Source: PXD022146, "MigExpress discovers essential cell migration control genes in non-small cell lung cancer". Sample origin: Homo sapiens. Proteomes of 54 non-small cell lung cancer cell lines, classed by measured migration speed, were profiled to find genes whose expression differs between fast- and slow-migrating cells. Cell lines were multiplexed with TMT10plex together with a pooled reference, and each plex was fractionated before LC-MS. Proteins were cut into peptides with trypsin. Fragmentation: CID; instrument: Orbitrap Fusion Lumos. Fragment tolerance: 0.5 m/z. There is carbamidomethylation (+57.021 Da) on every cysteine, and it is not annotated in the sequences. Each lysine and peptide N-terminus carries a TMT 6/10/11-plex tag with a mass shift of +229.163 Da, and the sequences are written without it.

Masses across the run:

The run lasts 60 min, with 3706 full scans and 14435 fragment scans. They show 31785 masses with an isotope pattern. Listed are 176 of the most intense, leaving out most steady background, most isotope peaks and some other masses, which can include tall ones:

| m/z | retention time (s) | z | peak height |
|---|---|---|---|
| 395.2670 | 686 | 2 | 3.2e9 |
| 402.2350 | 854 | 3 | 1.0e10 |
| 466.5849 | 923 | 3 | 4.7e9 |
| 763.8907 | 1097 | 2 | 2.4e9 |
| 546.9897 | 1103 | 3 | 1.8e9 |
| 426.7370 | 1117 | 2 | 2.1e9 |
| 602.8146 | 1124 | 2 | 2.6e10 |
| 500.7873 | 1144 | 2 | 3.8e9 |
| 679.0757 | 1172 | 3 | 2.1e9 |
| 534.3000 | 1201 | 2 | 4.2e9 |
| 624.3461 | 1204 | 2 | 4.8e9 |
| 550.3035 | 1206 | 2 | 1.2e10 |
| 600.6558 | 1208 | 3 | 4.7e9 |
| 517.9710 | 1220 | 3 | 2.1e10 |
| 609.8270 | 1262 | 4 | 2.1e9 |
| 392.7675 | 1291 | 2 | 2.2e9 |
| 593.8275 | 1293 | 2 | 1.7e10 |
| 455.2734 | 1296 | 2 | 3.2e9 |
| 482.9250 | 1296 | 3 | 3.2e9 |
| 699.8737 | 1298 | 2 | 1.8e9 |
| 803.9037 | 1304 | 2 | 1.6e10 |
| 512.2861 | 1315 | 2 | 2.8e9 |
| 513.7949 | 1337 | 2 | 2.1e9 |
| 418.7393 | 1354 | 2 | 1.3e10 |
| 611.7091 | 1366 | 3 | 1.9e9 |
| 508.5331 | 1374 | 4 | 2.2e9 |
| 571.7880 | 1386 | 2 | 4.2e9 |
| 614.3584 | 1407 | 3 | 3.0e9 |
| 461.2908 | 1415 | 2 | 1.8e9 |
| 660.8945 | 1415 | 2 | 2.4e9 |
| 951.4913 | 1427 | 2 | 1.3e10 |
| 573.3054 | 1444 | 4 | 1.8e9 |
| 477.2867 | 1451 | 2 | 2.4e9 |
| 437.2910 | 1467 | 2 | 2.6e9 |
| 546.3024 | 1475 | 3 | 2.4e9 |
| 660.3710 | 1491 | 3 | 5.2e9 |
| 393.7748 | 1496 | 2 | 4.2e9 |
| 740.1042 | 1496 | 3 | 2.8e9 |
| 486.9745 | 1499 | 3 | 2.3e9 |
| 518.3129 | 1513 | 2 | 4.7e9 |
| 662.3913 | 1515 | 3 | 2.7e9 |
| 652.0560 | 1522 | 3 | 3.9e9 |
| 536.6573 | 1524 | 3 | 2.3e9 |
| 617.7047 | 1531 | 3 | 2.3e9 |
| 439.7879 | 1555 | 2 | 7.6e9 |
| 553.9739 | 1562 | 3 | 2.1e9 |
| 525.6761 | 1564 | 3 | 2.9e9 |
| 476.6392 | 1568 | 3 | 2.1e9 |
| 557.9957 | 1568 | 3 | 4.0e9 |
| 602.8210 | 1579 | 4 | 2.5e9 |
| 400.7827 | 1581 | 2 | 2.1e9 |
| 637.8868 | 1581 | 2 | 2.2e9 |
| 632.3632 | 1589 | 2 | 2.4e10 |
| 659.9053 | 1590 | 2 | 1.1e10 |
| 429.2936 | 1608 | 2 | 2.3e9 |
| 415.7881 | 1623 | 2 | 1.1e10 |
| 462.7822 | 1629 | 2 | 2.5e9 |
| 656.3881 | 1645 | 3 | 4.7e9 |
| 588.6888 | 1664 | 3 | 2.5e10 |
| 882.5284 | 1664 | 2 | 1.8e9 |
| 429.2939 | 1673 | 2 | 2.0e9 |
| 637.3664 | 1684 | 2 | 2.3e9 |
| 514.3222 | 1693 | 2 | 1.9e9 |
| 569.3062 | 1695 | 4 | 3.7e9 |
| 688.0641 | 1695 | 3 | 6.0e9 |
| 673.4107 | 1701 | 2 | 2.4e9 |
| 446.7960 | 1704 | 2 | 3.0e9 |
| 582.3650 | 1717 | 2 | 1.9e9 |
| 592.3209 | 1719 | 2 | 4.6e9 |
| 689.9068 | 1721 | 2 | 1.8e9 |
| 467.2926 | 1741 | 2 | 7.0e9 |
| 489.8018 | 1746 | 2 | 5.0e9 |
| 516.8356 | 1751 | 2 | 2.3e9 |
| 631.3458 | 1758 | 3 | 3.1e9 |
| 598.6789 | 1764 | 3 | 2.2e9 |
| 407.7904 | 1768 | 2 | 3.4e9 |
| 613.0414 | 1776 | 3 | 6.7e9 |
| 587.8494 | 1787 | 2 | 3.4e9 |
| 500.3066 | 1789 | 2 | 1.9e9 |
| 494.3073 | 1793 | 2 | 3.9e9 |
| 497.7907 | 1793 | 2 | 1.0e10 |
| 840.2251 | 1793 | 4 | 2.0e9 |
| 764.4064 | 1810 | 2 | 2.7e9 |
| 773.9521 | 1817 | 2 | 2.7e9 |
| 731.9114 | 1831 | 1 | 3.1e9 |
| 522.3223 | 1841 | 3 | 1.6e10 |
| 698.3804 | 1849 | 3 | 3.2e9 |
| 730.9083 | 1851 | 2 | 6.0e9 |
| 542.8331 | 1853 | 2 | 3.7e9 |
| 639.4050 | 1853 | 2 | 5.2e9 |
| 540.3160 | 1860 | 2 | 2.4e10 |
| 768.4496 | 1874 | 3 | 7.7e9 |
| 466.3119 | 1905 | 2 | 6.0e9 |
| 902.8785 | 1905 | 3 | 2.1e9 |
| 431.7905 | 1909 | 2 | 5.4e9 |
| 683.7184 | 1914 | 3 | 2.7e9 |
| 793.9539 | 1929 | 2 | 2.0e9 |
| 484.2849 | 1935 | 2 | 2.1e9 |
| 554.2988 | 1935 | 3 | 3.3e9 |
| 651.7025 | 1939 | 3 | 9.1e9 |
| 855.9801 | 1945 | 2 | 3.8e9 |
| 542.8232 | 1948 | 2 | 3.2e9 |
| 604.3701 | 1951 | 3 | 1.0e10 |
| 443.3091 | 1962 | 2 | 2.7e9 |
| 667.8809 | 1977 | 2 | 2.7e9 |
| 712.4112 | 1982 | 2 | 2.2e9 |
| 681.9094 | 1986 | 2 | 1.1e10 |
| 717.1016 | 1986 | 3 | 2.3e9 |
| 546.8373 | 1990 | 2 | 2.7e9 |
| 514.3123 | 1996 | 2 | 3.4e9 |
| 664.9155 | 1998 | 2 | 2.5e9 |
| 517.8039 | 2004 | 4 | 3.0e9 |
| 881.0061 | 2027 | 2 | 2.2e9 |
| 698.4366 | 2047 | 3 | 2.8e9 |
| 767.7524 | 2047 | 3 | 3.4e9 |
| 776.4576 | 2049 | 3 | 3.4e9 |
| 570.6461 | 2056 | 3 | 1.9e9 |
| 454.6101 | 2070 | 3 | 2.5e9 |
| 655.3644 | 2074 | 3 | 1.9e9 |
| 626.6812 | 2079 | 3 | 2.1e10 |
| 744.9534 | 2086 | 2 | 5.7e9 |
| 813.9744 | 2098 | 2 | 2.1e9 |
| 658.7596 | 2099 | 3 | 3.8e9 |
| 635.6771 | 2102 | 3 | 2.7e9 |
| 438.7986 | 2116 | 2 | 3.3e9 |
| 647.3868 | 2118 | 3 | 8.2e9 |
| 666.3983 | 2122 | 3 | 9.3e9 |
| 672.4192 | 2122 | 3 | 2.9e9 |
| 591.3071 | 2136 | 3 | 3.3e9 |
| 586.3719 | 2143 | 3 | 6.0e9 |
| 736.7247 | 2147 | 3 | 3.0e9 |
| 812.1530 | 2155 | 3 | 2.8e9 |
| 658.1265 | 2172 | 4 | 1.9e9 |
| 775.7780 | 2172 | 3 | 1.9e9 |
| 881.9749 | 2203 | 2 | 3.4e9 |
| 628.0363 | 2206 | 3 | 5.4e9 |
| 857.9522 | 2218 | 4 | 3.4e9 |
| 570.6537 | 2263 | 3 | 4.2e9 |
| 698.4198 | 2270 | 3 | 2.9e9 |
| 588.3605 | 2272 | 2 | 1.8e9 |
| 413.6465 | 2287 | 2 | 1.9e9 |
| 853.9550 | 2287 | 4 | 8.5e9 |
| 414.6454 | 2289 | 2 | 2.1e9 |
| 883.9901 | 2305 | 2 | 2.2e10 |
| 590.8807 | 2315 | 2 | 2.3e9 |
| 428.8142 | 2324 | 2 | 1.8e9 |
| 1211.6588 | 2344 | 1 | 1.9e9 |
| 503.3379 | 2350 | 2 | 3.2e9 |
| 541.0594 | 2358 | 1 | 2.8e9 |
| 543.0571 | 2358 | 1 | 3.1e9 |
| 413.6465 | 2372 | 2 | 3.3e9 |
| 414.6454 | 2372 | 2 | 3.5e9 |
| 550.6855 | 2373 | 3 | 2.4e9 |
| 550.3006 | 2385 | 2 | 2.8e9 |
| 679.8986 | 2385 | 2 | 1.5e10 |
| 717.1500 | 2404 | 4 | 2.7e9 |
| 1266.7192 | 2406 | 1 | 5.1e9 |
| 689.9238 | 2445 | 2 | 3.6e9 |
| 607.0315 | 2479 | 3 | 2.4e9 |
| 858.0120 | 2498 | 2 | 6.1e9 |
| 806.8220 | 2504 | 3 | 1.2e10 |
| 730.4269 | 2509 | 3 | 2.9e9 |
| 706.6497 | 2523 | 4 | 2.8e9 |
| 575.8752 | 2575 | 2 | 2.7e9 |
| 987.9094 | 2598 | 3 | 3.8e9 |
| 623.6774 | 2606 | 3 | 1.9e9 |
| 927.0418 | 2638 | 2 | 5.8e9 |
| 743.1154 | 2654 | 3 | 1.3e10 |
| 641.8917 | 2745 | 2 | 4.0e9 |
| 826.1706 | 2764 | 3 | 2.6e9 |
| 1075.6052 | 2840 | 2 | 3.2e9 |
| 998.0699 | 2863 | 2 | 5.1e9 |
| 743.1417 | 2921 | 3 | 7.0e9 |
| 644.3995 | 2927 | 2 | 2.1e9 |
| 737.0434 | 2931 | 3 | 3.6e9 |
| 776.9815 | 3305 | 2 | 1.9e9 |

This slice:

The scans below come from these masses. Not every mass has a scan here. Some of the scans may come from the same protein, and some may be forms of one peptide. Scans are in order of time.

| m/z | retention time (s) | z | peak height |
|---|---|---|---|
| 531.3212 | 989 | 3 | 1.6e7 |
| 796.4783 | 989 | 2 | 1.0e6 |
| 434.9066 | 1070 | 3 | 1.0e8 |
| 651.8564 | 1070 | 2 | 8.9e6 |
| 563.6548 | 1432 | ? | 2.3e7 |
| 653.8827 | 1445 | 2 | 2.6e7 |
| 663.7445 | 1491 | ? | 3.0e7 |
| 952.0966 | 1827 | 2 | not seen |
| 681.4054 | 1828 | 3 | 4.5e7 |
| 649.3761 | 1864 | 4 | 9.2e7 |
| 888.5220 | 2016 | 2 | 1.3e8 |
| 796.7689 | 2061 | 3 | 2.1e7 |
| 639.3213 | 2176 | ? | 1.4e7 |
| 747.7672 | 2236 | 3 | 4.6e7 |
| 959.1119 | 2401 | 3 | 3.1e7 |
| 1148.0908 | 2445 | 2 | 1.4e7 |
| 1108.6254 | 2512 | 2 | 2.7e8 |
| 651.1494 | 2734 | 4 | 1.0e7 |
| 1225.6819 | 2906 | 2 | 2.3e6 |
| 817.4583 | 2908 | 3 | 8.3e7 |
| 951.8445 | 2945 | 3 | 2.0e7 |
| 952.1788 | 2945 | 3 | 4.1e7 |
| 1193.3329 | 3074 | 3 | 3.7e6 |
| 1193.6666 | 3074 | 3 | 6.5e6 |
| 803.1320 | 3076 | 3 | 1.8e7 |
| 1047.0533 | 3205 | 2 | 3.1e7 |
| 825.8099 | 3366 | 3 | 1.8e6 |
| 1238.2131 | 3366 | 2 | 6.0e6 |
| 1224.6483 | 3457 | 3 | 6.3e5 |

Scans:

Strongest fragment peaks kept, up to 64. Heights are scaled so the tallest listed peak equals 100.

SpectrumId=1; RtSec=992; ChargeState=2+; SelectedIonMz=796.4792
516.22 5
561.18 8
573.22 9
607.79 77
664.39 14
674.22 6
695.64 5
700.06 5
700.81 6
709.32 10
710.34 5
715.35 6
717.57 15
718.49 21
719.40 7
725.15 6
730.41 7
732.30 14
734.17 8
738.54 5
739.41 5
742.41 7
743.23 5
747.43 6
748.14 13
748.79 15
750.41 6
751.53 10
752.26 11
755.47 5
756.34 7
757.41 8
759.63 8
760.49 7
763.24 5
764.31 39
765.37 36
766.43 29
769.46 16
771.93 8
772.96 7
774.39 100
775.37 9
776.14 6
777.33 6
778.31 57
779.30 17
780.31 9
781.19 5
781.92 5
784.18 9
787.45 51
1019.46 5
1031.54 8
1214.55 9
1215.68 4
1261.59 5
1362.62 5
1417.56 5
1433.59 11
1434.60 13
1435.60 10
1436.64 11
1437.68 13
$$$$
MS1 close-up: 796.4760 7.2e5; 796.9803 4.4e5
Sequence: TTEKTPSLTR (90%)
Source protein: E3 ubiquitin-protein ligase XIAP (XIAP, P98170)
Annotation:
b(3): 561.18
y(5): 573.22
precursor-H2O(2+): 787.45
b(5): 1019.46
y(7): 1031.54
y(9): 1261.59

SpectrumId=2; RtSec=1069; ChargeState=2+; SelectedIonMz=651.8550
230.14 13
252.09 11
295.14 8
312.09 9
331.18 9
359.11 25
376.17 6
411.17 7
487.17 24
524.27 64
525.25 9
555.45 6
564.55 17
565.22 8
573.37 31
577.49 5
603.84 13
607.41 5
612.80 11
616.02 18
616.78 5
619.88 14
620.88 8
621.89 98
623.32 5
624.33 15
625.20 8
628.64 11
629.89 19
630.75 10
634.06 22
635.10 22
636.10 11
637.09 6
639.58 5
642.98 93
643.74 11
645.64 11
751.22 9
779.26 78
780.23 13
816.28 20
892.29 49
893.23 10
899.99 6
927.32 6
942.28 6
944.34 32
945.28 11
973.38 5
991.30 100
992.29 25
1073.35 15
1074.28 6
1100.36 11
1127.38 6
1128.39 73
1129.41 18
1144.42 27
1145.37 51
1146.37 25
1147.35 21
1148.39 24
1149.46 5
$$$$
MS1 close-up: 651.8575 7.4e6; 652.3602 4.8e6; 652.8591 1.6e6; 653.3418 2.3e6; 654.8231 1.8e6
Sequence: EQYELVHR (98%)
Source protein: Tyrosine-protein phosphatase non-receptor type 12 (PTPN12, Q05209)
Annotation:
y(2)-NH3: 295.14
y(2): 312.09
a(1): 331.18
b(1): 359.11
y(3): 411.17
b(2): 487.17
y(4): 524.27
y(4) M+1: 525.25
precursor-H2O(2+): 642.98
a(4): 751.22
b(4): 779.26
b(4) M+1: 780.23
y(6): 816.28
b(5): 892.29
b(5) M+1: 893.23
y(7)-NH3: 927.32
y(7): 944.34
y(7) M+1: 945.28
b(6)-H2O: 973.38
b(6): 991.30
b(6) M+1: 992.29
b(7): 1128.39
b(7) M+1: 1129.41

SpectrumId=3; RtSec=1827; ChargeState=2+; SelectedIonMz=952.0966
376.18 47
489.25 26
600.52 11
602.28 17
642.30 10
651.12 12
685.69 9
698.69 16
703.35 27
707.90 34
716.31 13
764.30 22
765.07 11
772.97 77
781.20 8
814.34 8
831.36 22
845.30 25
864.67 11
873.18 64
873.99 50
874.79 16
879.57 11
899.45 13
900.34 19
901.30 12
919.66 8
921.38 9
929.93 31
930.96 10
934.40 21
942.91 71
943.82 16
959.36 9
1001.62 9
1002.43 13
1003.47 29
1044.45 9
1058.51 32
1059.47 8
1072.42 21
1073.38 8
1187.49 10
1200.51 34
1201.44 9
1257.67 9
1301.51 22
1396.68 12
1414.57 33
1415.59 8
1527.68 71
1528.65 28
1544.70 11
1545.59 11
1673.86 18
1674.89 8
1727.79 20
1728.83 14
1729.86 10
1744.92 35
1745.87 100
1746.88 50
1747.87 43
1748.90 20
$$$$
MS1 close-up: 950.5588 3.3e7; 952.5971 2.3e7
Sequence: EKENIQTLLK (99%)
Source protein: Ankycorbin (RAI14, Q9P0K7)
Annotation:
y(1): 376.18
y(2): 489.25
y(3): 602.28
y(4): 703.35
b(8)(2+): 707.90
b(2): 716.31
y(9)(2+): 772.97
y(5)-NH3: 814.34
y(5): 831.36
b(3): 845.30
precursor-H2O(2+): 942.91
b(4): 959.36
a(5): 1044.45
y(7): 1058.51
y(7) M+1: 1059.47
b(5): 1072.42
b(5) M+1: 1073.38
y(8): 1187.49
b(6): 1200.51
b(6) M+1: 1201.44
b(7): 1301.51
b(8)-H2O: 1396.68
b(8): 1414.57
b(8) M+1: 1415.59
b(9): 1527.68
b(9) M+1: 1528.65
y(9): 1544.70
y(9) M+1: 1545.59

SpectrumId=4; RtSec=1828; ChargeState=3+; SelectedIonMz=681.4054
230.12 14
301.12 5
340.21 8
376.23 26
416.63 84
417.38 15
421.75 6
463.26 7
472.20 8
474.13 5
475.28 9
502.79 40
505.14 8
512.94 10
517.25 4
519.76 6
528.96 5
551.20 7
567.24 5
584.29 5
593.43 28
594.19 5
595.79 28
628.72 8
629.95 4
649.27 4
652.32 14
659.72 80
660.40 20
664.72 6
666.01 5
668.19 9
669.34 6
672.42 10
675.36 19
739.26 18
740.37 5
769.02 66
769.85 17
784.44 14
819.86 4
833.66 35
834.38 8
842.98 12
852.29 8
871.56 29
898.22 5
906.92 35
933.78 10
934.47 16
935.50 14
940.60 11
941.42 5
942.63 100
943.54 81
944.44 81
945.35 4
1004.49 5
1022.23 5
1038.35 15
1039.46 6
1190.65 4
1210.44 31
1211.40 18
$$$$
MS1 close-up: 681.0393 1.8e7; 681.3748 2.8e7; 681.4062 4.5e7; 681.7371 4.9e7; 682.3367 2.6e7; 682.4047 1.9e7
Sequence: AGFYALGEGDKVK (99%)
Source protein: E3 ubiquitin-protein ligase XIAP (XIAP, P98170)
Annotation:
b(1): 301.12
b(2)-H2O: 340.21
y(1): 376.23
y(3)(2+): 416.63
y(2): 475.28
y(5)(2+): 502.79
b(3): 505.14
b(8)(2+): 519.76
y(6)(2+): 567.24
y(7)(2+): 595.79
y(8)(2+): 652.32
b(4): 668.19
precursor-H2O(3+): 675.36
b(5): 739.26
b(5) M+1: 740.37
y(10)(2+): 769.02
b(11)(2+): 784.44
b(12)(2+): 833.66
y(11)(2+): 842.98
b(6): 852.29
y(12)(2+): 871.56
y(5): 1004.49
b(8): 1038.35
b(8) M+1: 1039.46
y(7): 1190.65
b(10): 1210.44
b(10) M+1: 1211.40

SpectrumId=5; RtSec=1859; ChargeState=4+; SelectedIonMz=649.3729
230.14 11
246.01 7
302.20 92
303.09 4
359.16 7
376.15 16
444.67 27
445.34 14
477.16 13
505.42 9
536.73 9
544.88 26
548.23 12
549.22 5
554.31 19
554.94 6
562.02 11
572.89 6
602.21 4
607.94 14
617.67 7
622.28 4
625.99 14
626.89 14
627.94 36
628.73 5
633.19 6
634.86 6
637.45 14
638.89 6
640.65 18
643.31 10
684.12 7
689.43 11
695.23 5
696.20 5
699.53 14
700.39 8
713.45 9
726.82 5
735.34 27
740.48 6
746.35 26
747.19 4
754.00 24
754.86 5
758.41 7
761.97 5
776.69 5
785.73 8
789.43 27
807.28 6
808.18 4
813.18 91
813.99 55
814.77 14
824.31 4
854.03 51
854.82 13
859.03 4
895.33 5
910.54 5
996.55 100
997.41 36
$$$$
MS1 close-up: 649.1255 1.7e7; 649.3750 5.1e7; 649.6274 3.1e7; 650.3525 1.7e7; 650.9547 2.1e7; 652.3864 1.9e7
Sequence: EVSGIKAAYEAELGDARK (90%)
Source protein: Prelamin-A/C (LMNA, P02545)
Annotation:
y(3)(2+): 302.20
y(1): 376.15
y(8)(2+): 544.88
b(4): 602.21
b(8)(2+): 607.94
b(9)(2+): 689.43
y(16)(3+): 713.45
y(17)(3+): 746.35
b(10)(2+): 754.00
y(5)-NH3: 758.41
y(12)(2+): 761.97
b(11)(2+): 789.43
b(12)(2+): 854.03
b(13)(2+): 910.54
b(15)(2+): 996.55

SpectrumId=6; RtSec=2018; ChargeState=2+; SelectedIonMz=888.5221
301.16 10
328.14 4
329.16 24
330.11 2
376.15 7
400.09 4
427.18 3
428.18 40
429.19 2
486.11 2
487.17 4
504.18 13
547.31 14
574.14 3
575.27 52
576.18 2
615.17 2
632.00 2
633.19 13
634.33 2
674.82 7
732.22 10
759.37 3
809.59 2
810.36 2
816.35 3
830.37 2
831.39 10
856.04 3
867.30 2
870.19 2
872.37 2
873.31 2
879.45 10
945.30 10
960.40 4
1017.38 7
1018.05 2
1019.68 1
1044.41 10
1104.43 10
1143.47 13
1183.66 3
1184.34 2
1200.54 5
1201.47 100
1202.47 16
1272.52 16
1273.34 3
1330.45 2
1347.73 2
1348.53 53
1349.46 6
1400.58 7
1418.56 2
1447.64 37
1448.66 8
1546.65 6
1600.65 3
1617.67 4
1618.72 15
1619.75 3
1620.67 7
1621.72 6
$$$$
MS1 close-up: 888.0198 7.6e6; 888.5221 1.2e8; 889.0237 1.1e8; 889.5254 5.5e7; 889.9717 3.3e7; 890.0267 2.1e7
Sequence: VVFPSGEVVEQK (99%)
Source protein: rRNA methyltransferase 3, mitochondrial (MRM3, Q9HC36)
Annotation:
a(1): 301.16
b(1): 329.16
y(1): 376.15
a(2): 400.09
b(2): 428.18
b(2) M+1: 429.19
y(2)-H2O: 486.11
y(2)-NH3: 487.17
y(2): 504.18
a(3): 547.31
b(3): 575.27
b(3) M+1: 576.18
y(3)-H2O: 615.17
y(3): 633.19
y(3) M+1: 634.33
y(10)(2+): 674.82
y(4): 732.22
b(5): 759.37
b(6): 816.35
y(5): 831.39
precursor-H2O(2+): 879.45
b(7): 945.30
y(6): 960.40
y(7): 1017.38
b(8): 1044.41
y(8): 1104.43
b(9): 1143.47
y(9): 1201.47
y(9) M+1: 1202.47
b(10): 1272.52
b(10) M+1: 1273.34
y(10)-H2O: 1330.45
y(10): 1348.53
y(10) M+1: 1349.46
b(11): 1400.58
y(11): 1447.64
y(11) M+1: 1448.66

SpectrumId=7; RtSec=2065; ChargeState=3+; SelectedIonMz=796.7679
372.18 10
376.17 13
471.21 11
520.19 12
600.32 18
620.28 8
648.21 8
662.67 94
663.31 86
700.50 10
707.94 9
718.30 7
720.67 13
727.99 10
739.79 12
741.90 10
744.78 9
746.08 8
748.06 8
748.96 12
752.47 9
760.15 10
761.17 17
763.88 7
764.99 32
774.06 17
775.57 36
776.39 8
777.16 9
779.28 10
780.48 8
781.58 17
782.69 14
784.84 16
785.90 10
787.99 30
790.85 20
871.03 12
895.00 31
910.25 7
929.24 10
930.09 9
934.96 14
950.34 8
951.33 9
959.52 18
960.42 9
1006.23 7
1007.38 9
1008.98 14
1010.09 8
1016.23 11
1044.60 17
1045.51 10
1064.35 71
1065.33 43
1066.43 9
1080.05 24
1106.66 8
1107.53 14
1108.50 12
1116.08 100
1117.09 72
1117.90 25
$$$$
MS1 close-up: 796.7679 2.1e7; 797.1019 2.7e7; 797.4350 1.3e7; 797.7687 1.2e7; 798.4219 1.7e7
Sequence: AAVEW[+15.9949]FDGKDFQGSK (70%)
Source protein: RNA-binding protein EWS (EWSR1, Q01844), if the peptide is right
Annotation:
b(2): 372.18
y(1): 376.17
b(3): 471.21
y(3): 520.19
b(4): 600.32
y(4): 648.21
y(8)(2+): 662.67
y(9)(2+): 720.67
b(9)(2+): 739.79
precursor-H2O(3+): 790.85
b(11)(2+): 871.03
y(11)(2+): 895.00
y(6): 910.25
b(12)(2+): 934.96
y(12)(2+): 959.52
y(13)(2+): 1008.98
y(14)(2+): 1044.60
b(7): 1064.35
b(7) M+1: 1065.33

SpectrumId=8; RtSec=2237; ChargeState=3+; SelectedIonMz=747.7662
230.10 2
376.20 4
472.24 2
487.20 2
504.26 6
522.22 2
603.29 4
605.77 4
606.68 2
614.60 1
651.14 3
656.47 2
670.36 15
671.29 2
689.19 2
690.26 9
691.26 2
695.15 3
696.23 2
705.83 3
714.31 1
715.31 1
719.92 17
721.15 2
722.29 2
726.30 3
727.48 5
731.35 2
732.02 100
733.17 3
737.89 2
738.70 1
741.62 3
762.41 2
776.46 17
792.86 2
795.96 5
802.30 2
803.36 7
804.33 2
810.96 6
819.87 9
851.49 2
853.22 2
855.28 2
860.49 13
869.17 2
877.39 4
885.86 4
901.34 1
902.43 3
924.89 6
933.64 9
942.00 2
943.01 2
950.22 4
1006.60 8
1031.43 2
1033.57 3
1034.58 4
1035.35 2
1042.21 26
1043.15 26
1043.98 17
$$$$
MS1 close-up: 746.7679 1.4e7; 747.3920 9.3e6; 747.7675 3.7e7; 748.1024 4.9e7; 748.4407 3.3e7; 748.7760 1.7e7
Sequence: YEEAMKEVLSVQK (99%)
Source protein: Ankycorbin (RAI14, Q9P0K7)
Annotation:
y(1): 376.20
y(2): 504.26
b(2): 522.22
y(3): 603.29
b(6)(2+): 605.77
b(3): 651.14
b(7)(2+): 670.36
y(4): 690.26
y(4) M+1: 691.26
b(8)(2+): 719.92
b(9)(2+): 776.46
y(10)(2+): 795.96
y(5): 803.36
y(5) M+1: 804.33
b(10)-H2O(2+): 810.96
b(10)(2+): 819.87
b(5): 853.22
y(11)(2+) or b(11)-H2O(2+): 860.49
y(6): 902.43
b(12)(2+): 933.64

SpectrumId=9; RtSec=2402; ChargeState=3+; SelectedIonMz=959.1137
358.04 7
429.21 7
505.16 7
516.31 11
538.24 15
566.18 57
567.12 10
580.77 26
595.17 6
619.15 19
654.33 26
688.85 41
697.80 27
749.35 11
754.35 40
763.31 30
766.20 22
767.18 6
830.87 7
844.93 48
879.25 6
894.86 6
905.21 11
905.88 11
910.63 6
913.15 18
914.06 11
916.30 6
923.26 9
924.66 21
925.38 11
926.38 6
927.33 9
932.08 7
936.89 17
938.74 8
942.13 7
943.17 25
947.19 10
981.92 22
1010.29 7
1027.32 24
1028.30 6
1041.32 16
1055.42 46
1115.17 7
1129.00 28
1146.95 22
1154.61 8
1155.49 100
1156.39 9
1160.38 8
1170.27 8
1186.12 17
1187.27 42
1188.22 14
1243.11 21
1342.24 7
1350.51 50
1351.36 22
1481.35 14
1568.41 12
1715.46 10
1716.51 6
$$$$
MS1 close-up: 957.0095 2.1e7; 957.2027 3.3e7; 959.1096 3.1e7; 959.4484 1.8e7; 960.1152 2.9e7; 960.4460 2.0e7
Sequence: QAHPPTGLEFSMYCNFFNNSER (99%)
Source protein: Cleavage and polyadenylation specificity factor subunit 1 (CPSF1, Q10570)
Annotation:
b(1): 358.04
b(2): 429.21
y(4): 505.16
b(8)(2+): 516.31
a(3): 538.24
b(3): 566.18
b(3) M+1: 567.12
b(9)(2+): 580.77
y(5): 619.15
b(10)(2+): 654.33
b(11)-H2O(2+): 688.85
b(11)(2+): 697.80
b(12)-H2O(2+): 754.35
b(12)(2+): 763.31
y(6): 766.20
y(6) M+1: 767.18
b(13)(2+): 844.93
y(7): 913.15
y(7) M+1: 914.06
y(14)(2+): 923.26
b(14)(2+): 924.66
b(15)(2+): 981.92
y(8)-NH3: 1010.29
y(8): 1027.32
y(8) M+1: 1028.30
b(16)(2+): 1055.42
b(17)(2+): 1129.00
y(19)-NH3(2+) or y(19)-H2O(2+): 1146.95
y(19)(2+): 1155.49
b(9): 1160.38
y(9)-NH3: 1170.27
b(18)(2+): 1186.12
y(9): 1187.27
y(9) M+1: 1188.22
b(19)(2+): 1243.11
y(10): 1350.51
y(10) M+1: 1351.36
y(11): 1481.35
y(12): 1568.41
y(13): 1715.46
y(13) M+1: 1716.51

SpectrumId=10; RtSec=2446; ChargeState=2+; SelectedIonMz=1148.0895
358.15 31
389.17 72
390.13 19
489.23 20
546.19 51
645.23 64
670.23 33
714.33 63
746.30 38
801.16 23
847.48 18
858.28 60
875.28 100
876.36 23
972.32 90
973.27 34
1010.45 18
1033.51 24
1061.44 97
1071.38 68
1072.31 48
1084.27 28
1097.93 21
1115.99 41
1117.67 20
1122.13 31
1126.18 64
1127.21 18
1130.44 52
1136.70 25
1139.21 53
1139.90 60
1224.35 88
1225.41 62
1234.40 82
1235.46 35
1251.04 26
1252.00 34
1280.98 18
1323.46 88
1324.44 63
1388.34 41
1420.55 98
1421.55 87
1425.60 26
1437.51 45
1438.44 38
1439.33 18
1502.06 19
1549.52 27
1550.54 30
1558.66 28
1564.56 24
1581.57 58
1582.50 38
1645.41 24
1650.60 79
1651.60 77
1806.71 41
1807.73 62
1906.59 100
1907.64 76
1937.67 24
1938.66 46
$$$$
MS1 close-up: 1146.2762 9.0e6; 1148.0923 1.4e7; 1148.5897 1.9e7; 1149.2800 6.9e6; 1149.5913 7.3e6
Sequence: QMGVTEWYVNGSPIDTLR (99%)
Source protein: Isoform 3 of Protein Wiz (WIZ, O95785-3) (or a close relative)
Annotation:
b(1): 358.15
y(3): 389.17
y(3) M+1: 390.13
b(2): 489.23
b(3): 546.19
b(4): 645.23
y(6): 714.33
b(5): 746.30
y(7): 801.16
y(8): 858.28
b(6): 875.28
b(6) M+1: 876.36
y(9): 972.32
y(9) M+1: 973.27
b(7): 1061.44
y(10): 1071.38
y(10) M+1: 1072.31
precursor-H2O(2+): 1139.21
precursor-NH3(2+): 1139.90
b(8): 1224.35
b(8) M+1: 1225.41
y(11): 1234.40
y(11) M+1: 1235.46
b(9): 1323.46
b(9) M+1: 1324.44
y(12): 1420.55
y(12) M+1: 1421.55
b(10): 1437.51
b(10) M+1: 1438.44
y(13): 1549.52
y(13) M+1: 1550.54
b(12)-NH3: 1564.56
b(12): 1581.57
b(12) M+1: 1582.50
y(14): 1650.60
y(14) M+1: 1651.60
y(16): 1806.71
y(17): 1937.67

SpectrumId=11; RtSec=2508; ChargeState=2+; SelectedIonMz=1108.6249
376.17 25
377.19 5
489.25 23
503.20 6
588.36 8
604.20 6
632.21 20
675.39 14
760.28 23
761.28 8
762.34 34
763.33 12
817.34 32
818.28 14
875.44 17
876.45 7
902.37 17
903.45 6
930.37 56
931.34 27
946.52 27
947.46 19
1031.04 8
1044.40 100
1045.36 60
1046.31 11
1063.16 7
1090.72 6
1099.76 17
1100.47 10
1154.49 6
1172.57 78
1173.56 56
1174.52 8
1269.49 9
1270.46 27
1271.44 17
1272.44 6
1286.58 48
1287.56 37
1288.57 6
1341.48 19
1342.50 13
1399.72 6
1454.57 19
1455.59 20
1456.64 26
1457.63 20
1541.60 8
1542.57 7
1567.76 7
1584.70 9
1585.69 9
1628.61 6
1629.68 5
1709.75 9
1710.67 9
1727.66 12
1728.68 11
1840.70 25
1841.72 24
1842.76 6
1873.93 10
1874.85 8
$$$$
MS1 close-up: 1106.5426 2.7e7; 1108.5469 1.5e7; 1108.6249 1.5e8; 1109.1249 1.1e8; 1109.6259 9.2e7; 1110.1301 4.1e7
Sequence: LCEQGINPEALSSVIK (99%)
Source protein: Mitotic-spindle organizing protein 1 (MZT1, Q08AG7)
Annotation:
y(1): 376.17
y(1) M+1: 377.19
y(2): 489.25
b(2): 503.20
y(3): 588.36
a(3): 604.20
b(3): 632.21
y(4): 675.39
b(4): 760.28
b(4) M+1: 761.28
y(5): 762.34
y(5) M+1: 763.33
b(5): 817.34
b(5) M+1: 818.28
y(6): 875.44
y(6) M+1: 876.45
a(6): 902.37
b(6): 930.37
b(6) M+1: 931.34
y(7): 946.52
y(7) M+1: 947.46
b(7): 1044.40
b(7) M+1: 1045.36
precursor-H2O(2+): 1099.76
precursor-NH3(2+): 1100.47
y(9)-H2O: 1154.49
y(9): 1172.57
y(9) M+1: 1173.56
b(9): 1270.46
b(9) M+1: 1271.44
y(10): 1286.58
y(10) M+1: 1287.56
b(10): 1341.48
b(10) M+1: 1342.50
y(11): 1399.72
b(11): 1454.57
b(11) M+1: 1455.59
y(12): 1456.64
y(12) M+1: 1457.63
b(12): 1541.60
b(12) M+1: 1542.57
y(13)-NH3: 1567.76
y(13): 1584.70
y(13) M+1: 1585.69
b(13): 1628.61
b(13) M+1: 1629.68
b(14)-H2O: 1709.75
b(14)-H2O M+1: 1710.67
b(14): 1727.66
b(14) M+1: 1728.68
b(15): 1840.70
b(15) M+1: 1841.72
y(15): 1873.93
y(15) M+1: 1874.85

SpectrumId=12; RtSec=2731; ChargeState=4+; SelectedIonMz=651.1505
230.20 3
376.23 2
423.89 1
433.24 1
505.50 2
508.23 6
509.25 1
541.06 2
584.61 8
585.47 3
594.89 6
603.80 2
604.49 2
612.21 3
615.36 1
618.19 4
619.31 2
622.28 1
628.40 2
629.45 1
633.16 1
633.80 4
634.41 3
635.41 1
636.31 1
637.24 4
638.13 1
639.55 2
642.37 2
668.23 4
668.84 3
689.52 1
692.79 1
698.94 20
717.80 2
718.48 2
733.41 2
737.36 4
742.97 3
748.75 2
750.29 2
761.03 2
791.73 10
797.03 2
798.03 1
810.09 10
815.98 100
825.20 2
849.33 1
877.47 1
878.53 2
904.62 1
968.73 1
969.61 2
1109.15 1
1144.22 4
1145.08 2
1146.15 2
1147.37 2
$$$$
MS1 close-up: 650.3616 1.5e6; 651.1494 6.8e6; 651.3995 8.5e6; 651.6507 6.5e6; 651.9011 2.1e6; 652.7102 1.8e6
Sequence: YDEIVKEVSAYIKK (99%)
Source protein: Elongation factor 1-alpha 2 (EEF1A2, Q05639)
Annotation:
y(1): 376.23
y(4)(2+): 505.50
b(2): 508.23
b(2) M+1: 509.25
y(5)(2+): 541.06
y(6)(2+): 584.61
b(6)(2+): 603.80
y(10)(3+): 618.19
y(7)(2+): 633.80
b(3): 637.24
b(3) M+1: 638.13
b(7)(2+): 668.23

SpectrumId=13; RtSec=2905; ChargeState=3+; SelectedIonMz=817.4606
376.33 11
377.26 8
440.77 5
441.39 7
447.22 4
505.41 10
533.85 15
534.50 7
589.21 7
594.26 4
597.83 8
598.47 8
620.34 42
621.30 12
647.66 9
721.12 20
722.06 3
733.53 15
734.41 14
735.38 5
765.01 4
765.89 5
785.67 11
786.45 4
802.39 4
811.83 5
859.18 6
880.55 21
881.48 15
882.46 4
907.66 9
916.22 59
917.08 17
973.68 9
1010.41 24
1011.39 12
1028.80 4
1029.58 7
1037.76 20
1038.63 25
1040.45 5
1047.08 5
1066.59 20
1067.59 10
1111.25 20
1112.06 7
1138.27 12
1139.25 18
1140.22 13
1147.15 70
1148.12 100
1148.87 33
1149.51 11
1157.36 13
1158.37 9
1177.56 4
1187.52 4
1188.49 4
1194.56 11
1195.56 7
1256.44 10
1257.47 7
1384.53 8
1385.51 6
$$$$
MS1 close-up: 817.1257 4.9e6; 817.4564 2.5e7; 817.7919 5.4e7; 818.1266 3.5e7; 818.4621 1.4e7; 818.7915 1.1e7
Sequence: FQDNFEFVQWFKK (99%)
Source protein: Microtubule-associated protein RP/EB family member 1 (MAPRE1, Q15691)
Annotation:
y(1): 376.33
y(3)(2+): 440.77
b(2): 505.41
y(4)(2+): 533.85
y(5)(2+): 597.83
b(3): 620.34
b(3) M+1: 621.30
y(6)(2+): 647.66
y(7)(2+): 721.12
y(2): 733.53
y(8)(2+): 785.67
y(9)(2+): 859.18
y(3): 880.55
y(10)(2+): 916.22
y(11)(2+): 973.68
b(6): 1010.41
b(6) M+1: 1011.39
y(12)(2+): 1037.76
y(4): 1066.59
y(4) M+1: 1067.59
b(7): 1157.36
b(7) M+1: 1158.37
y(5): 1194.56
y(5) M+1: 1195.56
b(8): 1256.44
b(8) M+1: 1257.47
b(9): 1384.53
b(9) M+1: 1385.51

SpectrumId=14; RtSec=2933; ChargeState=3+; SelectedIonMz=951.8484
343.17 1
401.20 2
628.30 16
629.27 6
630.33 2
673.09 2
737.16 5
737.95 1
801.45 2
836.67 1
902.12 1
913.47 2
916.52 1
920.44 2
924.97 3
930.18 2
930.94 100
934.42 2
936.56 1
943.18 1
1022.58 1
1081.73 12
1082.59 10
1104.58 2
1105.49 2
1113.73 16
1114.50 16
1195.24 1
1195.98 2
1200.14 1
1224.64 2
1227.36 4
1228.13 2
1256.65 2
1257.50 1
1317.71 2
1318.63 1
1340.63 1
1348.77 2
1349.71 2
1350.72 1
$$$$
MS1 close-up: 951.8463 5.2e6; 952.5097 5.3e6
Sequence: IIGDPYKVQQACEM[+15.9949]VMDILR (80%); or IIGDPYKVQQACEMVM[+15.9949]DILR (20%)
Source protein: Far upstream element-binding protein 2 (KHSRP, Q92945)
Annotation for the first candidate:
y(3): 401.20
b(4): 628.30
y(16)(2+): 1113.73
b(17)(2+): 1227.36

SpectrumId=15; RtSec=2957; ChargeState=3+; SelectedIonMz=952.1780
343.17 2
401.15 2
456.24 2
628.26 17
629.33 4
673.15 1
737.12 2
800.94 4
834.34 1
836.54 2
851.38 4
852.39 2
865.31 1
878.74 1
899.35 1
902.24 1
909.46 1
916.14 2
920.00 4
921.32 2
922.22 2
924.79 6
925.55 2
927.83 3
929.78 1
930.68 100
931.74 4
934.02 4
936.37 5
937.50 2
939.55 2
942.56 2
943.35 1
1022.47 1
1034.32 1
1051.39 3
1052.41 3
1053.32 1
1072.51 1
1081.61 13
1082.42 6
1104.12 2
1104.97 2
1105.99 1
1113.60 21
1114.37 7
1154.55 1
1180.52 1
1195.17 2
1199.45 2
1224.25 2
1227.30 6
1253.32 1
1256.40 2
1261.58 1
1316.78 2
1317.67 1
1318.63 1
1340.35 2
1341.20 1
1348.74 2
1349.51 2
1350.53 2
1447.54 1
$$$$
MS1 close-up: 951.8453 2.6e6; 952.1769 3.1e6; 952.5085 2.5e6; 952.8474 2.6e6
Sequence: IIGDPYKVQQACEM[+15.9949]VMDILR picked at isotope +1 (85%); or IIGDPYKVQQACEMVM[+15.9949]DILR picked at isotope +1 (10%)
Source protein: Far upstream element-binding protein 2 (KHSRP, Q92945)
Annotation for the first candidate:
y(3): 401.15
b(4): 628.26
b(10)(2+): 800.94
b(11)(2+): 836.54
y(16)(2+): 1113.60
y(18)(2+): 1199.45
b(17)(2+): 1227.30
y(19)(2+): 1256.40
b(19)(2+): 1340.35

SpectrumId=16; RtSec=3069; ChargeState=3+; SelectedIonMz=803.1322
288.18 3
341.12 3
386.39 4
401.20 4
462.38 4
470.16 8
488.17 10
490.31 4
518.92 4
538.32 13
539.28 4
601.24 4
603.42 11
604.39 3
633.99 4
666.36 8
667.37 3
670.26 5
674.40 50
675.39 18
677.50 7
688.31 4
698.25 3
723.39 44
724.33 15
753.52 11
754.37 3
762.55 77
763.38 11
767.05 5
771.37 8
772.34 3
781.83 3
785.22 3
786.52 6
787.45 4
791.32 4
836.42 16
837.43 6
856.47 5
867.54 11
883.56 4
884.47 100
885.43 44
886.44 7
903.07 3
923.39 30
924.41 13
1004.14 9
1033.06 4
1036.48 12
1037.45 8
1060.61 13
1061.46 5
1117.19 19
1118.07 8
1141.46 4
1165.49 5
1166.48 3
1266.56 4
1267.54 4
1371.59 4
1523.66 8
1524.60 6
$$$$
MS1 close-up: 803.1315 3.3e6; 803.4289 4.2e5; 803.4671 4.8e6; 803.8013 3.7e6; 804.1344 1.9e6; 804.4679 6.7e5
Sequence: LFLAPLPCTELSLGQHLLR (99%)
Source protein: Arf-GAP with GTPase, ANK repeat and PH domain-containing protein 11 (AGAP11, Q8TF27) (or a close relative)
Annotation:
y(2): 288.18
y(3): 401.20
b(2): 490.31
y(9)(2+): 518.92
y(4): 538.32
y(4) M+1: 539.28
b(3): 603.42
b(3) M+1: 604.39
y(5): 666.36
y(5) M+1: 667.37
b(4): 674.40
b(4) M+1: 675.39
b(10)-H2O(2+): 677.50
y(6): 723.39
y(6) M+1: 724.33
y(13)-H2O(2+) or b(5)-H2O: 753.52
y(13)(2+): 762.55
b(5): 771.37
b(5) M+1: 772.34
b(12)(2+): 786.52
y(7): 836.42
y(7) M+1: 837.43
y(15)(2+): 867.54
b(6): 884.47
b(6) M+1: 885.43
y(16)(2+): 903.07
y(8): 923.39
y(8) M+1: 924.41
b(16)(2+): 1004.14
y(18)(2+): 1033.06
y(9): 1036.48
y(9) M+1: 1037.45
b(17)(2+): 1060.61
b(18)(2+): 1117.19
b(8): 1141.46
y(10): 1165.49
y(10) M+1: 1166.48
y(11): 1266.56
y(11) M+1: 1267.54
b(10): 1371.59
y(13): 1523.66
y(13) M+1: 1524.60

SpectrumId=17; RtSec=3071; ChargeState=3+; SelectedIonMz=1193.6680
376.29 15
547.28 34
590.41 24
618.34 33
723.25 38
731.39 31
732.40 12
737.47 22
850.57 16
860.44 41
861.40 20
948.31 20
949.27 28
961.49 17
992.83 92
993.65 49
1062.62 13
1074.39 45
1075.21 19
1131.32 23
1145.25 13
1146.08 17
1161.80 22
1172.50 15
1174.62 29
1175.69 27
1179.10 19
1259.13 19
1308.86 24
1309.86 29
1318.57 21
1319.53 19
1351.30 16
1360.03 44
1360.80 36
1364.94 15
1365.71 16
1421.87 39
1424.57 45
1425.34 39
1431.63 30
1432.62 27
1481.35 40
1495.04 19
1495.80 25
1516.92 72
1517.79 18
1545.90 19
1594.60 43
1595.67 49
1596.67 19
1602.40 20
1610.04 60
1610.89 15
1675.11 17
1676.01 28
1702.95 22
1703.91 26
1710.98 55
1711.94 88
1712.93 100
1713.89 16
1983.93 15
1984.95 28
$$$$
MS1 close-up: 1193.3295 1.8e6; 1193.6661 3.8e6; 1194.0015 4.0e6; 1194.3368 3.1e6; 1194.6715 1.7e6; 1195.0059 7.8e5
Sequence: MGEAIETTQQLYPSLLERNPN[+0.9840]LLFTLK (35%); or MGEAIETTQQLYPSLLERN[+0.9840]PNLLFTLK (20%); or MGEAIETTQQ[+0.9840]LYPSLLERNPNLLFTLK (10%); or MGEAIETTQ[+0.9840]QLYPSLLERNPNLLFTLK (5%)
Source protein: Ran-binding protein 9 (RANBP9, Q96S59), if the peptide is right
Annotation for the first candidate:
y(1): 376.29
b(3): 547.28
y(3): 590.41
b(4): 618.34
b(5): 731.39
b(5) M+1: 732.40
y(4): 737.47
y(5): 850.57
b(6): 860.44
b(6) M+1: 861.40
b(7): 961.49
y(15)(2+): 992.83
b(8): 1062.62
y(16)(2+): 1074.39
y(17)(2+): 1131.32
b(18)(2+): 1146.08
b(9)-H2O: 1172.50
y(8): 1175.69
y(19)(2+): 1259.13
b(21)(2+): 1308.86
y(20)(2+): 1309.86
b(10): 1318.57
b(10) M+1: 1319.53
y(21)-H2O(2+): 1351.30
y(21)(2+): 1360.03
b(23)(2+): 1421.87
y(22)(2+): 1424.57
b(11): 1431.63
b(11) M+1: 1432.62
y(23)(2+): 1481.35
y(24)(2+): 1516.92
b(25)(2+): 1545.90
b(26)(2+): 1602.40
y(26)(2+): 1610.04

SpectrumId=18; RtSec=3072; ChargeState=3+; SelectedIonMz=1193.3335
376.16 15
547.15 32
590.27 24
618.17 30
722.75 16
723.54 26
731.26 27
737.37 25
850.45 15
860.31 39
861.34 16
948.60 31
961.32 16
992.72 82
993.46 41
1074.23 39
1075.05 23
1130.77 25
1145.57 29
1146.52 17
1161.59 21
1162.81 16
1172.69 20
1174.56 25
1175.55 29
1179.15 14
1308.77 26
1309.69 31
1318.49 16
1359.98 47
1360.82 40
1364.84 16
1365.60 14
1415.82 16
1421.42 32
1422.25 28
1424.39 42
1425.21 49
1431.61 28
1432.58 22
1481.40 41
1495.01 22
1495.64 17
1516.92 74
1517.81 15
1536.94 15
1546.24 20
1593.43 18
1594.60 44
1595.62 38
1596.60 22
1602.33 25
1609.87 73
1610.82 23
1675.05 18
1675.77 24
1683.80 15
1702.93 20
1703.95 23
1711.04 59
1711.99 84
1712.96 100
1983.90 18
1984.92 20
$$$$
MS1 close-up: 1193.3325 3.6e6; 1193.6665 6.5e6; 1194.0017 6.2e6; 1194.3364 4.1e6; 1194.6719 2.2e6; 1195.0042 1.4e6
Sequence: MGEAIETTQQLYPSLLERNPNLLFTLK (99%)
Source protein: Ran-binding protein 9 (RANBP9, Q96S59)
Annotation:
y(1): 376.16
b(3): 547.15
y(3): 590.27
b(4): 618.17
y(10)(2+): 722.75
b(5): 731.26
y(4): 737.37
y(5): 850.45
b(6): 860.31
b(6) M+1: 861.34
b(7): 961.32
y(15)(2+): 992.72
y(16)(2+): 1074.23
y(17)(2+): 1130.77
b(18)(2+): 1145.57
y(8): 1174.56
y(20)(2+): 1309.69
b(10): 1318.49
y(21)(2+): 1359.98
b(22)(2+): 1364.84
b(23)(2+): 1421.42
y(22)(2+): 1424.39
b(11): 1431.61
b(11) M+1: 1432.58
b(24)(2+): 1495.01
b(12): 1594.60
b(12) M+1: 1595.62
b(26)(2+): 1602.33
y(26)(2+): 1609.87

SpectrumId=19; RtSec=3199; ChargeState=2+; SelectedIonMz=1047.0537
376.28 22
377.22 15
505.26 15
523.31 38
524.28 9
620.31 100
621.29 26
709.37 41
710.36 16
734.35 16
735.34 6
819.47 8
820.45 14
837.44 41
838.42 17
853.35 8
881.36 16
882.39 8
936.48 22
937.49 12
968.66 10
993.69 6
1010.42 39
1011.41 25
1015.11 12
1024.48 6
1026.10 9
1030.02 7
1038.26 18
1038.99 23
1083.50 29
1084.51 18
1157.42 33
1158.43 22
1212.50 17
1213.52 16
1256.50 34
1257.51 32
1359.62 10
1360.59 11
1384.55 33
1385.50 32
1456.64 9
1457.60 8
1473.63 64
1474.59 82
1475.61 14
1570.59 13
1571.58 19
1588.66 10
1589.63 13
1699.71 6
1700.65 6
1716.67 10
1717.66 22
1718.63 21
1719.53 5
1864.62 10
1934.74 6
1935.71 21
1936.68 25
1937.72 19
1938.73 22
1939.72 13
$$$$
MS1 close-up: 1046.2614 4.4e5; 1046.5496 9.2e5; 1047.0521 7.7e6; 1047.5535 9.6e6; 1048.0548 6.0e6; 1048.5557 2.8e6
Relative to scan 13, the neutral mass is about 357.27 Da lighter. Recurring here: scan 13's b(2), b(3), b(6), b(7), b(8), b(9) and y(1). Shifted by that mass: that scan's y(3) to 523.31 (y(2) here), y(4) to 709.37 (y(3) here), y(5) to 837.44 (y(4) here).
Sequence: FQDNFEFVQWFK (99%)
Source protein: Microtubule-associated protein RP/EB family member 1 (MAPRE1, Q15691)
Annotation:
y(1): 376.28
b(2): 505.26
y(2): 523.31
y(2) M+1: 524.28
b(3): 620.31
b(3) M+1: 621.29
y(3): 709.37
y(3) M+1: 710.36
b(4): 734.35
b(4) M+1: 735.34
y(4)-H2O: 819.47
y(4)-NH3: 820.45
y(4): 837.44
y(4) M+1: 838.42
a(5): 853.35
b(5): 881.36
b(5) M+1: 882.39
y(5): 936.48
y(5) M+1: 937.49
b(6): 1010.42
b(6) M+1: 1011.41
precursor-H2O(2+): 1038.26
y(6): 1083.50
y(6) M+1: 1084.51
b(7): 1157.42
b(7) M+1: 1158.43
y(7): 1212.50
y(7) M+1: 1213.52
b(8): 1256.50
b(8) M+1: 1257.51
y(8): 1359.62
y(8) M+1: 1360.59
b(9): 1384.55
b(9) M+1: 1385.50
y(9)-NH3: 1456.64
y(9)-NH3 M+1: 1457.60
y(9): 1473.63
b(10): 1570.59
y(10): 1588.66
y(11): 1716.67
b(11): 1717.66
b(11) M+1: 1718.63

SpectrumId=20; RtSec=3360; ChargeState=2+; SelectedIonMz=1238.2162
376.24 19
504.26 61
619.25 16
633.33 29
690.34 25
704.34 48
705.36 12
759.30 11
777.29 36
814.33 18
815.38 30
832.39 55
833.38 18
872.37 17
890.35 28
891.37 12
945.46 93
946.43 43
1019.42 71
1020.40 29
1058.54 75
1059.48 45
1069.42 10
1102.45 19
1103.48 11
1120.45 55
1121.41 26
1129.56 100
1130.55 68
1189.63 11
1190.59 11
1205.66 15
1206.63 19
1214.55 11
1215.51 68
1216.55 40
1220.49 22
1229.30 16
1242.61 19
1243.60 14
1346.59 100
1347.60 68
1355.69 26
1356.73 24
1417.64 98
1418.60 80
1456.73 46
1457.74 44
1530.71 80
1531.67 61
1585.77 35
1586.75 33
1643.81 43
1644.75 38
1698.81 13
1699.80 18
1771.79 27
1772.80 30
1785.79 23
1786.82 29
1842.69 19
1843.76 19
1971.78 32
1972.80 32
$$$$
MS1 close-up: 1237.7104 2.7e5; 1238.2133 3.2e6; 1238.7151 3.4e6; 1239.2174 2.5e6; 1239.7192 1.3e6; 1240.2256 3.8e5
Sequence: QSSSASLETLLALLQAEGAK (99%)
Source protein: Vacuolar protein sorting-associated protein 37B (VPS37B, Q9H9H4)
Annotation:
y(1): 376.24
y(3): 504.26
b(4): 619.25
y(4): 633.33
b(5): 690.34
y(5): 704.34
y(5) M+1: 705.36
b(6)-H2O: 759.30
b(6): 777.29
y(6)-H2O: 814.33
y(6)-NH3: 815.38
y(6): 832.39
y(6) M+1: 833.38
b(7)-H2O: 872.37
b(7): 890.35
b(7) M+1: 891.37
y(7): 945.46
y(7) M+1: 946.43
b(8): 1019.42
b(8) M+1: 1020.40
y(8): 1058.54
y(8) M+1: 1059.48
b(9)-H2O: 1102.45
b(9): 1120.45
b(9) M+1: 1121.41
y(9): 1129.56
y(9) M+1: 1130.55
b(10)-H2O: 1215.51
b(10)-H2O M+1: 1216.55
precursor-H2O(2+): 1229.30
y(10): 1242.61
y(10) M+1: 1243.60
b(11): 1346.59
b(11) M+1: 1347.60
y(11): 1355.69
y(11) M+1: 1356.73
b(12): 1417.64
b(12) M+1: 1418.60
y(12): 1456.73
y(12) M+1: 1457.74
b(13): 1530.71
b(13) M+1: 1531.67
y(13): 1585.77
y(13) M+1: 1586.75
b(14): 1643.81
b(14) M+1: 1644.75
y(14): 1698.81
b(15): 1771.79
b(15) M+1: 1772.80

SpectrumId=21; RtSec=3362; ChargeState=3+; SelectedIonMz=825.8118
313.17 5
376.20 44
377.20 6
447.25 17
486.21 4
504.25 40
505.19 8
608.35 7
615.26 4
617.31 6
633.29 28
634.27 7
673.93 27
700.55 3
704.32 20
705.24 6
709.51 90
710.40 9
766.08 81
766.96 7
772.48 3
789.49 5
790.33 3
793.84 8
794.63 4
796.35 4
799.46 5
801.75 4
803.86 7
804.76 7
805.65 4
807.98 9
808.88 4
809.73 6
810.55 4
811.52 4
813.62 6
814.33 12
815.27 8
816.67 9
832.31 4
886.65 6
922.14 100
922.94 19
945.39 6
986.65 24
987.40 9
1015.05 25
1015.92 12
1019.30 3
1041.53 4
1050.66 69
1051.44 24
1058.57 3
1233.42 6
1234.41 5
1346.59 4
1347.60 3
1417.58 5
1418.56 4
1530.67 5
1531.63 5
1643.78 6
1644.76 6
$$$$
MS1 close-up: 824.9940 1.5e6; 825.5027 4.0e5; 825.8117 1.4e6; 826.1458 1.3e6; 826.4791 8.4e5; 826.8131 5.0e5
The same neutral mass as scan 20, in a different charge state and at about the same time. The peaks in common include that scan's b(14), y(1), y(3), y(4), y(5), y(6), y(7) and y(8).
Sequence: QSSSASLETLLALLQAEGAK (99%)
Source protein: Vacuolar protein sorting-associated protein 37B (VPS37B, Q9H9H4)
Annotation:
y(1): 376.20
y(1) M+1: 377.20
y(2): 447.25
y(3)-H2O: 486.21
y(3): 504.25
y(3) M+1: 505.19
b(10)-H2O(2+): 608.35
y(4)-H2O: 615.26
b(10)(2+): 617.31
y(4): 633.29
y(4) M+1: 634.27
b(11)(2+): 673.93
y(5): 704.32
y(5) M+1: 705.24
b(12)(2+): 709.51
b(13)(2+): 766.08
y(6)-H2O: 814.33
y(6)-H2O M+1: 815.27
y(6): 832.31
b(15)(2+): 886.65
b(16)(2+): 922.14
y(7): 945.39
b(17)(2+): 986.65
b(18)(2+): 1015.05
b(19)(2+): 1050.66
y(8): 1058.57
b(11): 1346.59
b(11) M+1: 1347.60
b(12): 1417.58
b(12) M+1: 1418.56
b(13): 1530.67
b(13) M+1: 1531.63
b(14): 1643.78
b(14) M+1: 1644.76

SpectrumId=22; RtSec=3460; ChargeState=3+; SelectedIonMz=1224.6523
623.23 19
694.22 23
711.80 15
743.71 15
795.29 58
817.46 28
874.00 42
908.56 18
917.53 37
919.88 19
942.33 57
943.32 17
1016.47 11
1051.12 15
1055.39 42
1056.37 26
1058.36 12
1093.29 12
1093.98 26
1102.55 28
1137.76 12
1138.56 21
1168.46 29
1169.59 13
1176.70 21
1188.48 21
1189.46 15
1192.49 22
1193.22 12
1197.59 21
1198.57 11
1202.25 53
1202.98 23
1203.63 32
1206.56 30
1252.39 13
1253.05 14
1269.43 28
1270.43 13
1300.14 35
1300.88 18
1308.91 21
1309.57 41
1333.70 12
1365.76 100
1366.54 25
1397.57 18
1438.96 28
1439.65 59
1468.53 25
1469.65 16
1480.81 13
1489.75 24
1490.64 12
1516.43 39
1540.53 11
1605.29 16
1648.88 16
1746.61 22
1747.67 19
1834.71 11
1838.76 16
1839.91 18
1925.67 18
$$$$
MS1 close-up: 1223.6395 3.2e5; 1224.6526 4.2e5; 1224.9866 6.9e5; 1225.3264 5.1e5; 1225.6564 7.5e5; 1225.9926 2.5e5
Sequence: M[+15.9949]KFDVFEDFISPTTAAQTLLFTACSK (99%)
Source protein: Importin-7 (IPO7, O95373)
Annotation:
y(3): 623.23
y(4): 694.22
b(8)(2+): 743.71
y(5): 795.29
b(9)(2+): 817.46
b(10)(2+): 874.00
b(11)(2+): 917.53
y(15)(2+): 919.88
y(6): 942.33
y(6) M+1: 943.32
b(13)(2+): 1016.47
y(7): 1055.39
y(7) M+1: 1056.37
b(14)-NH3(2+) or b(14)-H2O(2+): 1058.36
b(15)(2+): 1102.55
y(8): 1168.46
y(8) M+1: 1169.59
b(17)(2+): 1202.25
y(20)-H2O(2+): 1206.56
b(18)(2+): 1253.05
y(9): 1269.43
y(9) M+1: 1270.43
b(19)-H2O(2+): 1300.14
b(19)(2+): 1309.57
b(20)(2+): 1365.76
y(10): 1397.57
b(21)(2+): 1439.65
y(11) or b(8)-H2O: 1468.53
b(22)-H2O(2+): 1480.81
b(22)(2+): 1489.75
b(24)(2+): 1605.29
b(25)(2+): 1648.88
b(10): 1746.61
b(10) M+1: 1747.67
y(15): 1838.76
y(15) M+1: 1839.91

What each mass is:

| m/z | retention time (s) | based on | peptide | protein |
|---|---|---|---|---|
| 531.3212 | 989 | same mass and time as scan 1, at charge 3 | TTEKTPSLTR | XIAP |
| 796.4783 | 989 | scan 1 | TTEKTPSLTR | XIAP |
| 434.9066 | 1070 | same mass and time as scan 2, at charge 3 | EQYELVHR | PTPN12 |
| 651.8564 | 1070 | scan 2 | EQYELVHR | PTPN12 |
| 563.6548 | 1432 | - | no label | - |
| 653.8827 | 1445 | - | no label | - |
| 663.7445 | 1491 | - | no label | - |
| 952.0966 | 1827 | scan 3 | EKENIQTLLK | RAI14 |
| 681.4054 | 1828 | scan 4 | AGFYALGEGDKVK | XIAP |
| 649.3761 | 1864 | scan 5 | EVSGIKAAYEAELGDARK | LMNA |
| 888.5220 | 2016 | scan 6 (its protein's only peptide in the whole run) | VVFPSGEVVEQK | MRM3 (rests on one peptide) |
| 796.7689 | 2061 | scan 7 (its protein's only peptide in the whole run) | AAVEW[+15.9949]FDGKDFQGSK (uncertain) | EWSR1, if the peptide is right (rests on one peptide) |
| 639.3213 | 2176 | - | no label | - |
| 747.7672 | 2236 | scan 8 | YEEAMKEVLSVQK | RAI14 |
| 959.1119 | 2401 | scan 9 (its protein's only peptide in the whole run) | QAHPPTGLEFSMYCNFFNNSER | CPSF1 (rests on one peptide) |
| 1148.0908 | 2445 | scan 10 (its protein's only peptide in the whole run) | QMGVTEWYVNGSPIDTLR | WIZ (or a close relative) (rests on one peptide) |
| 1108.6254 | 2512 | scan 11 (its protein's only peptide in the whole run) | LCEQGINPEALSSVIK | MZT1 (rests on one peptide) |
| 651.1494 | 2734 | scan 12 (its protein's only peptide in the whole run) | YDEIVKEVSAYIKK | EEF1A2 (rests on one peptide) |
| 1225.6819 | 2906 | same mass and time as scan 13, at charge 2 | FQDNFEFVQWFKK | MAPRE1 |
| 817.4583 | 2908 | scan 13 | FQDNFEFVQWFKK | MAPRE1 |
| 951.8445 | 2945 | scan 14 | IIGDPYKVQQACEM[+15.9949]VMDILR (site uncertain) | KHSRP |
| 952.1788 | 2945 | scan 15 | IIGDPYKVQQACEM[+15.9949]VMDILR picked at isotope +1 (site uncertain) | KHSRP |
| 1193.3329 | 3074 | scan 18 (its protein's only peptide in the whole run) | MGEAIETTQQLYPSLLERNPNLLFTLK | RANBP9 (rests on one peptide) |
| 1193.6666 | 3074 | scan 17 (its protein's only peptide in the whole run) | MGEAIETTQQLYPSLLERNPN[+0.9840]LLFTLK (only a guess) | RANBP9, if the peptide is right (rests on one peptide) |
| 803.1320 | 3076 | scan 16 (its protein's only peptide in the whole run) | LFLAPLPCTELSLGQHLLR | AGAP11 (or a close relative) (rests on one peptide) |
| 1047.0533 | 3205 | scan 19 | FQDNFEFVQWFK | MAPRE1 |
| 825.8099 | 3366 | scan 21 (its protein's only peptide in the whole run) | QSSSASLETLLALLQAEGAK | VPS37B (rests on one peptide) |
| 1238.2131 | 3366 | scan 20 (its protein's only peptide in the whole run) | QSSSASLETLLALLQAEGAK | VPS37B (rests on one peptide) |
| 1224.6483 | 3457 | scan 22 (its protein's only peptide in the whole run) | M[+15.9949]KFDVFEDFISPTTAAQTLLFTACSK | IPO7 (rests on one peptide) |

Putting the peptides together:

- Scans 1 and 4: 2 peptides of E3 ubiquitin-protein ligase XIAP (XIAP, P98170). These scans cover residues 287-299 and 355-364 of its 497 residues.
- Scans 3 and 8: 2 peptides of Ankycorbin (RAI14, Q9P0K7). These scans cover residues 492-504 and 834-843 of its 980 residues.
- Scans 13 and 19: 2 peptides of Microtubule-associated protein RP/EB family member 1 (MAPRE1, Q15691). These scans cover residues 101-113 of its 268 residues.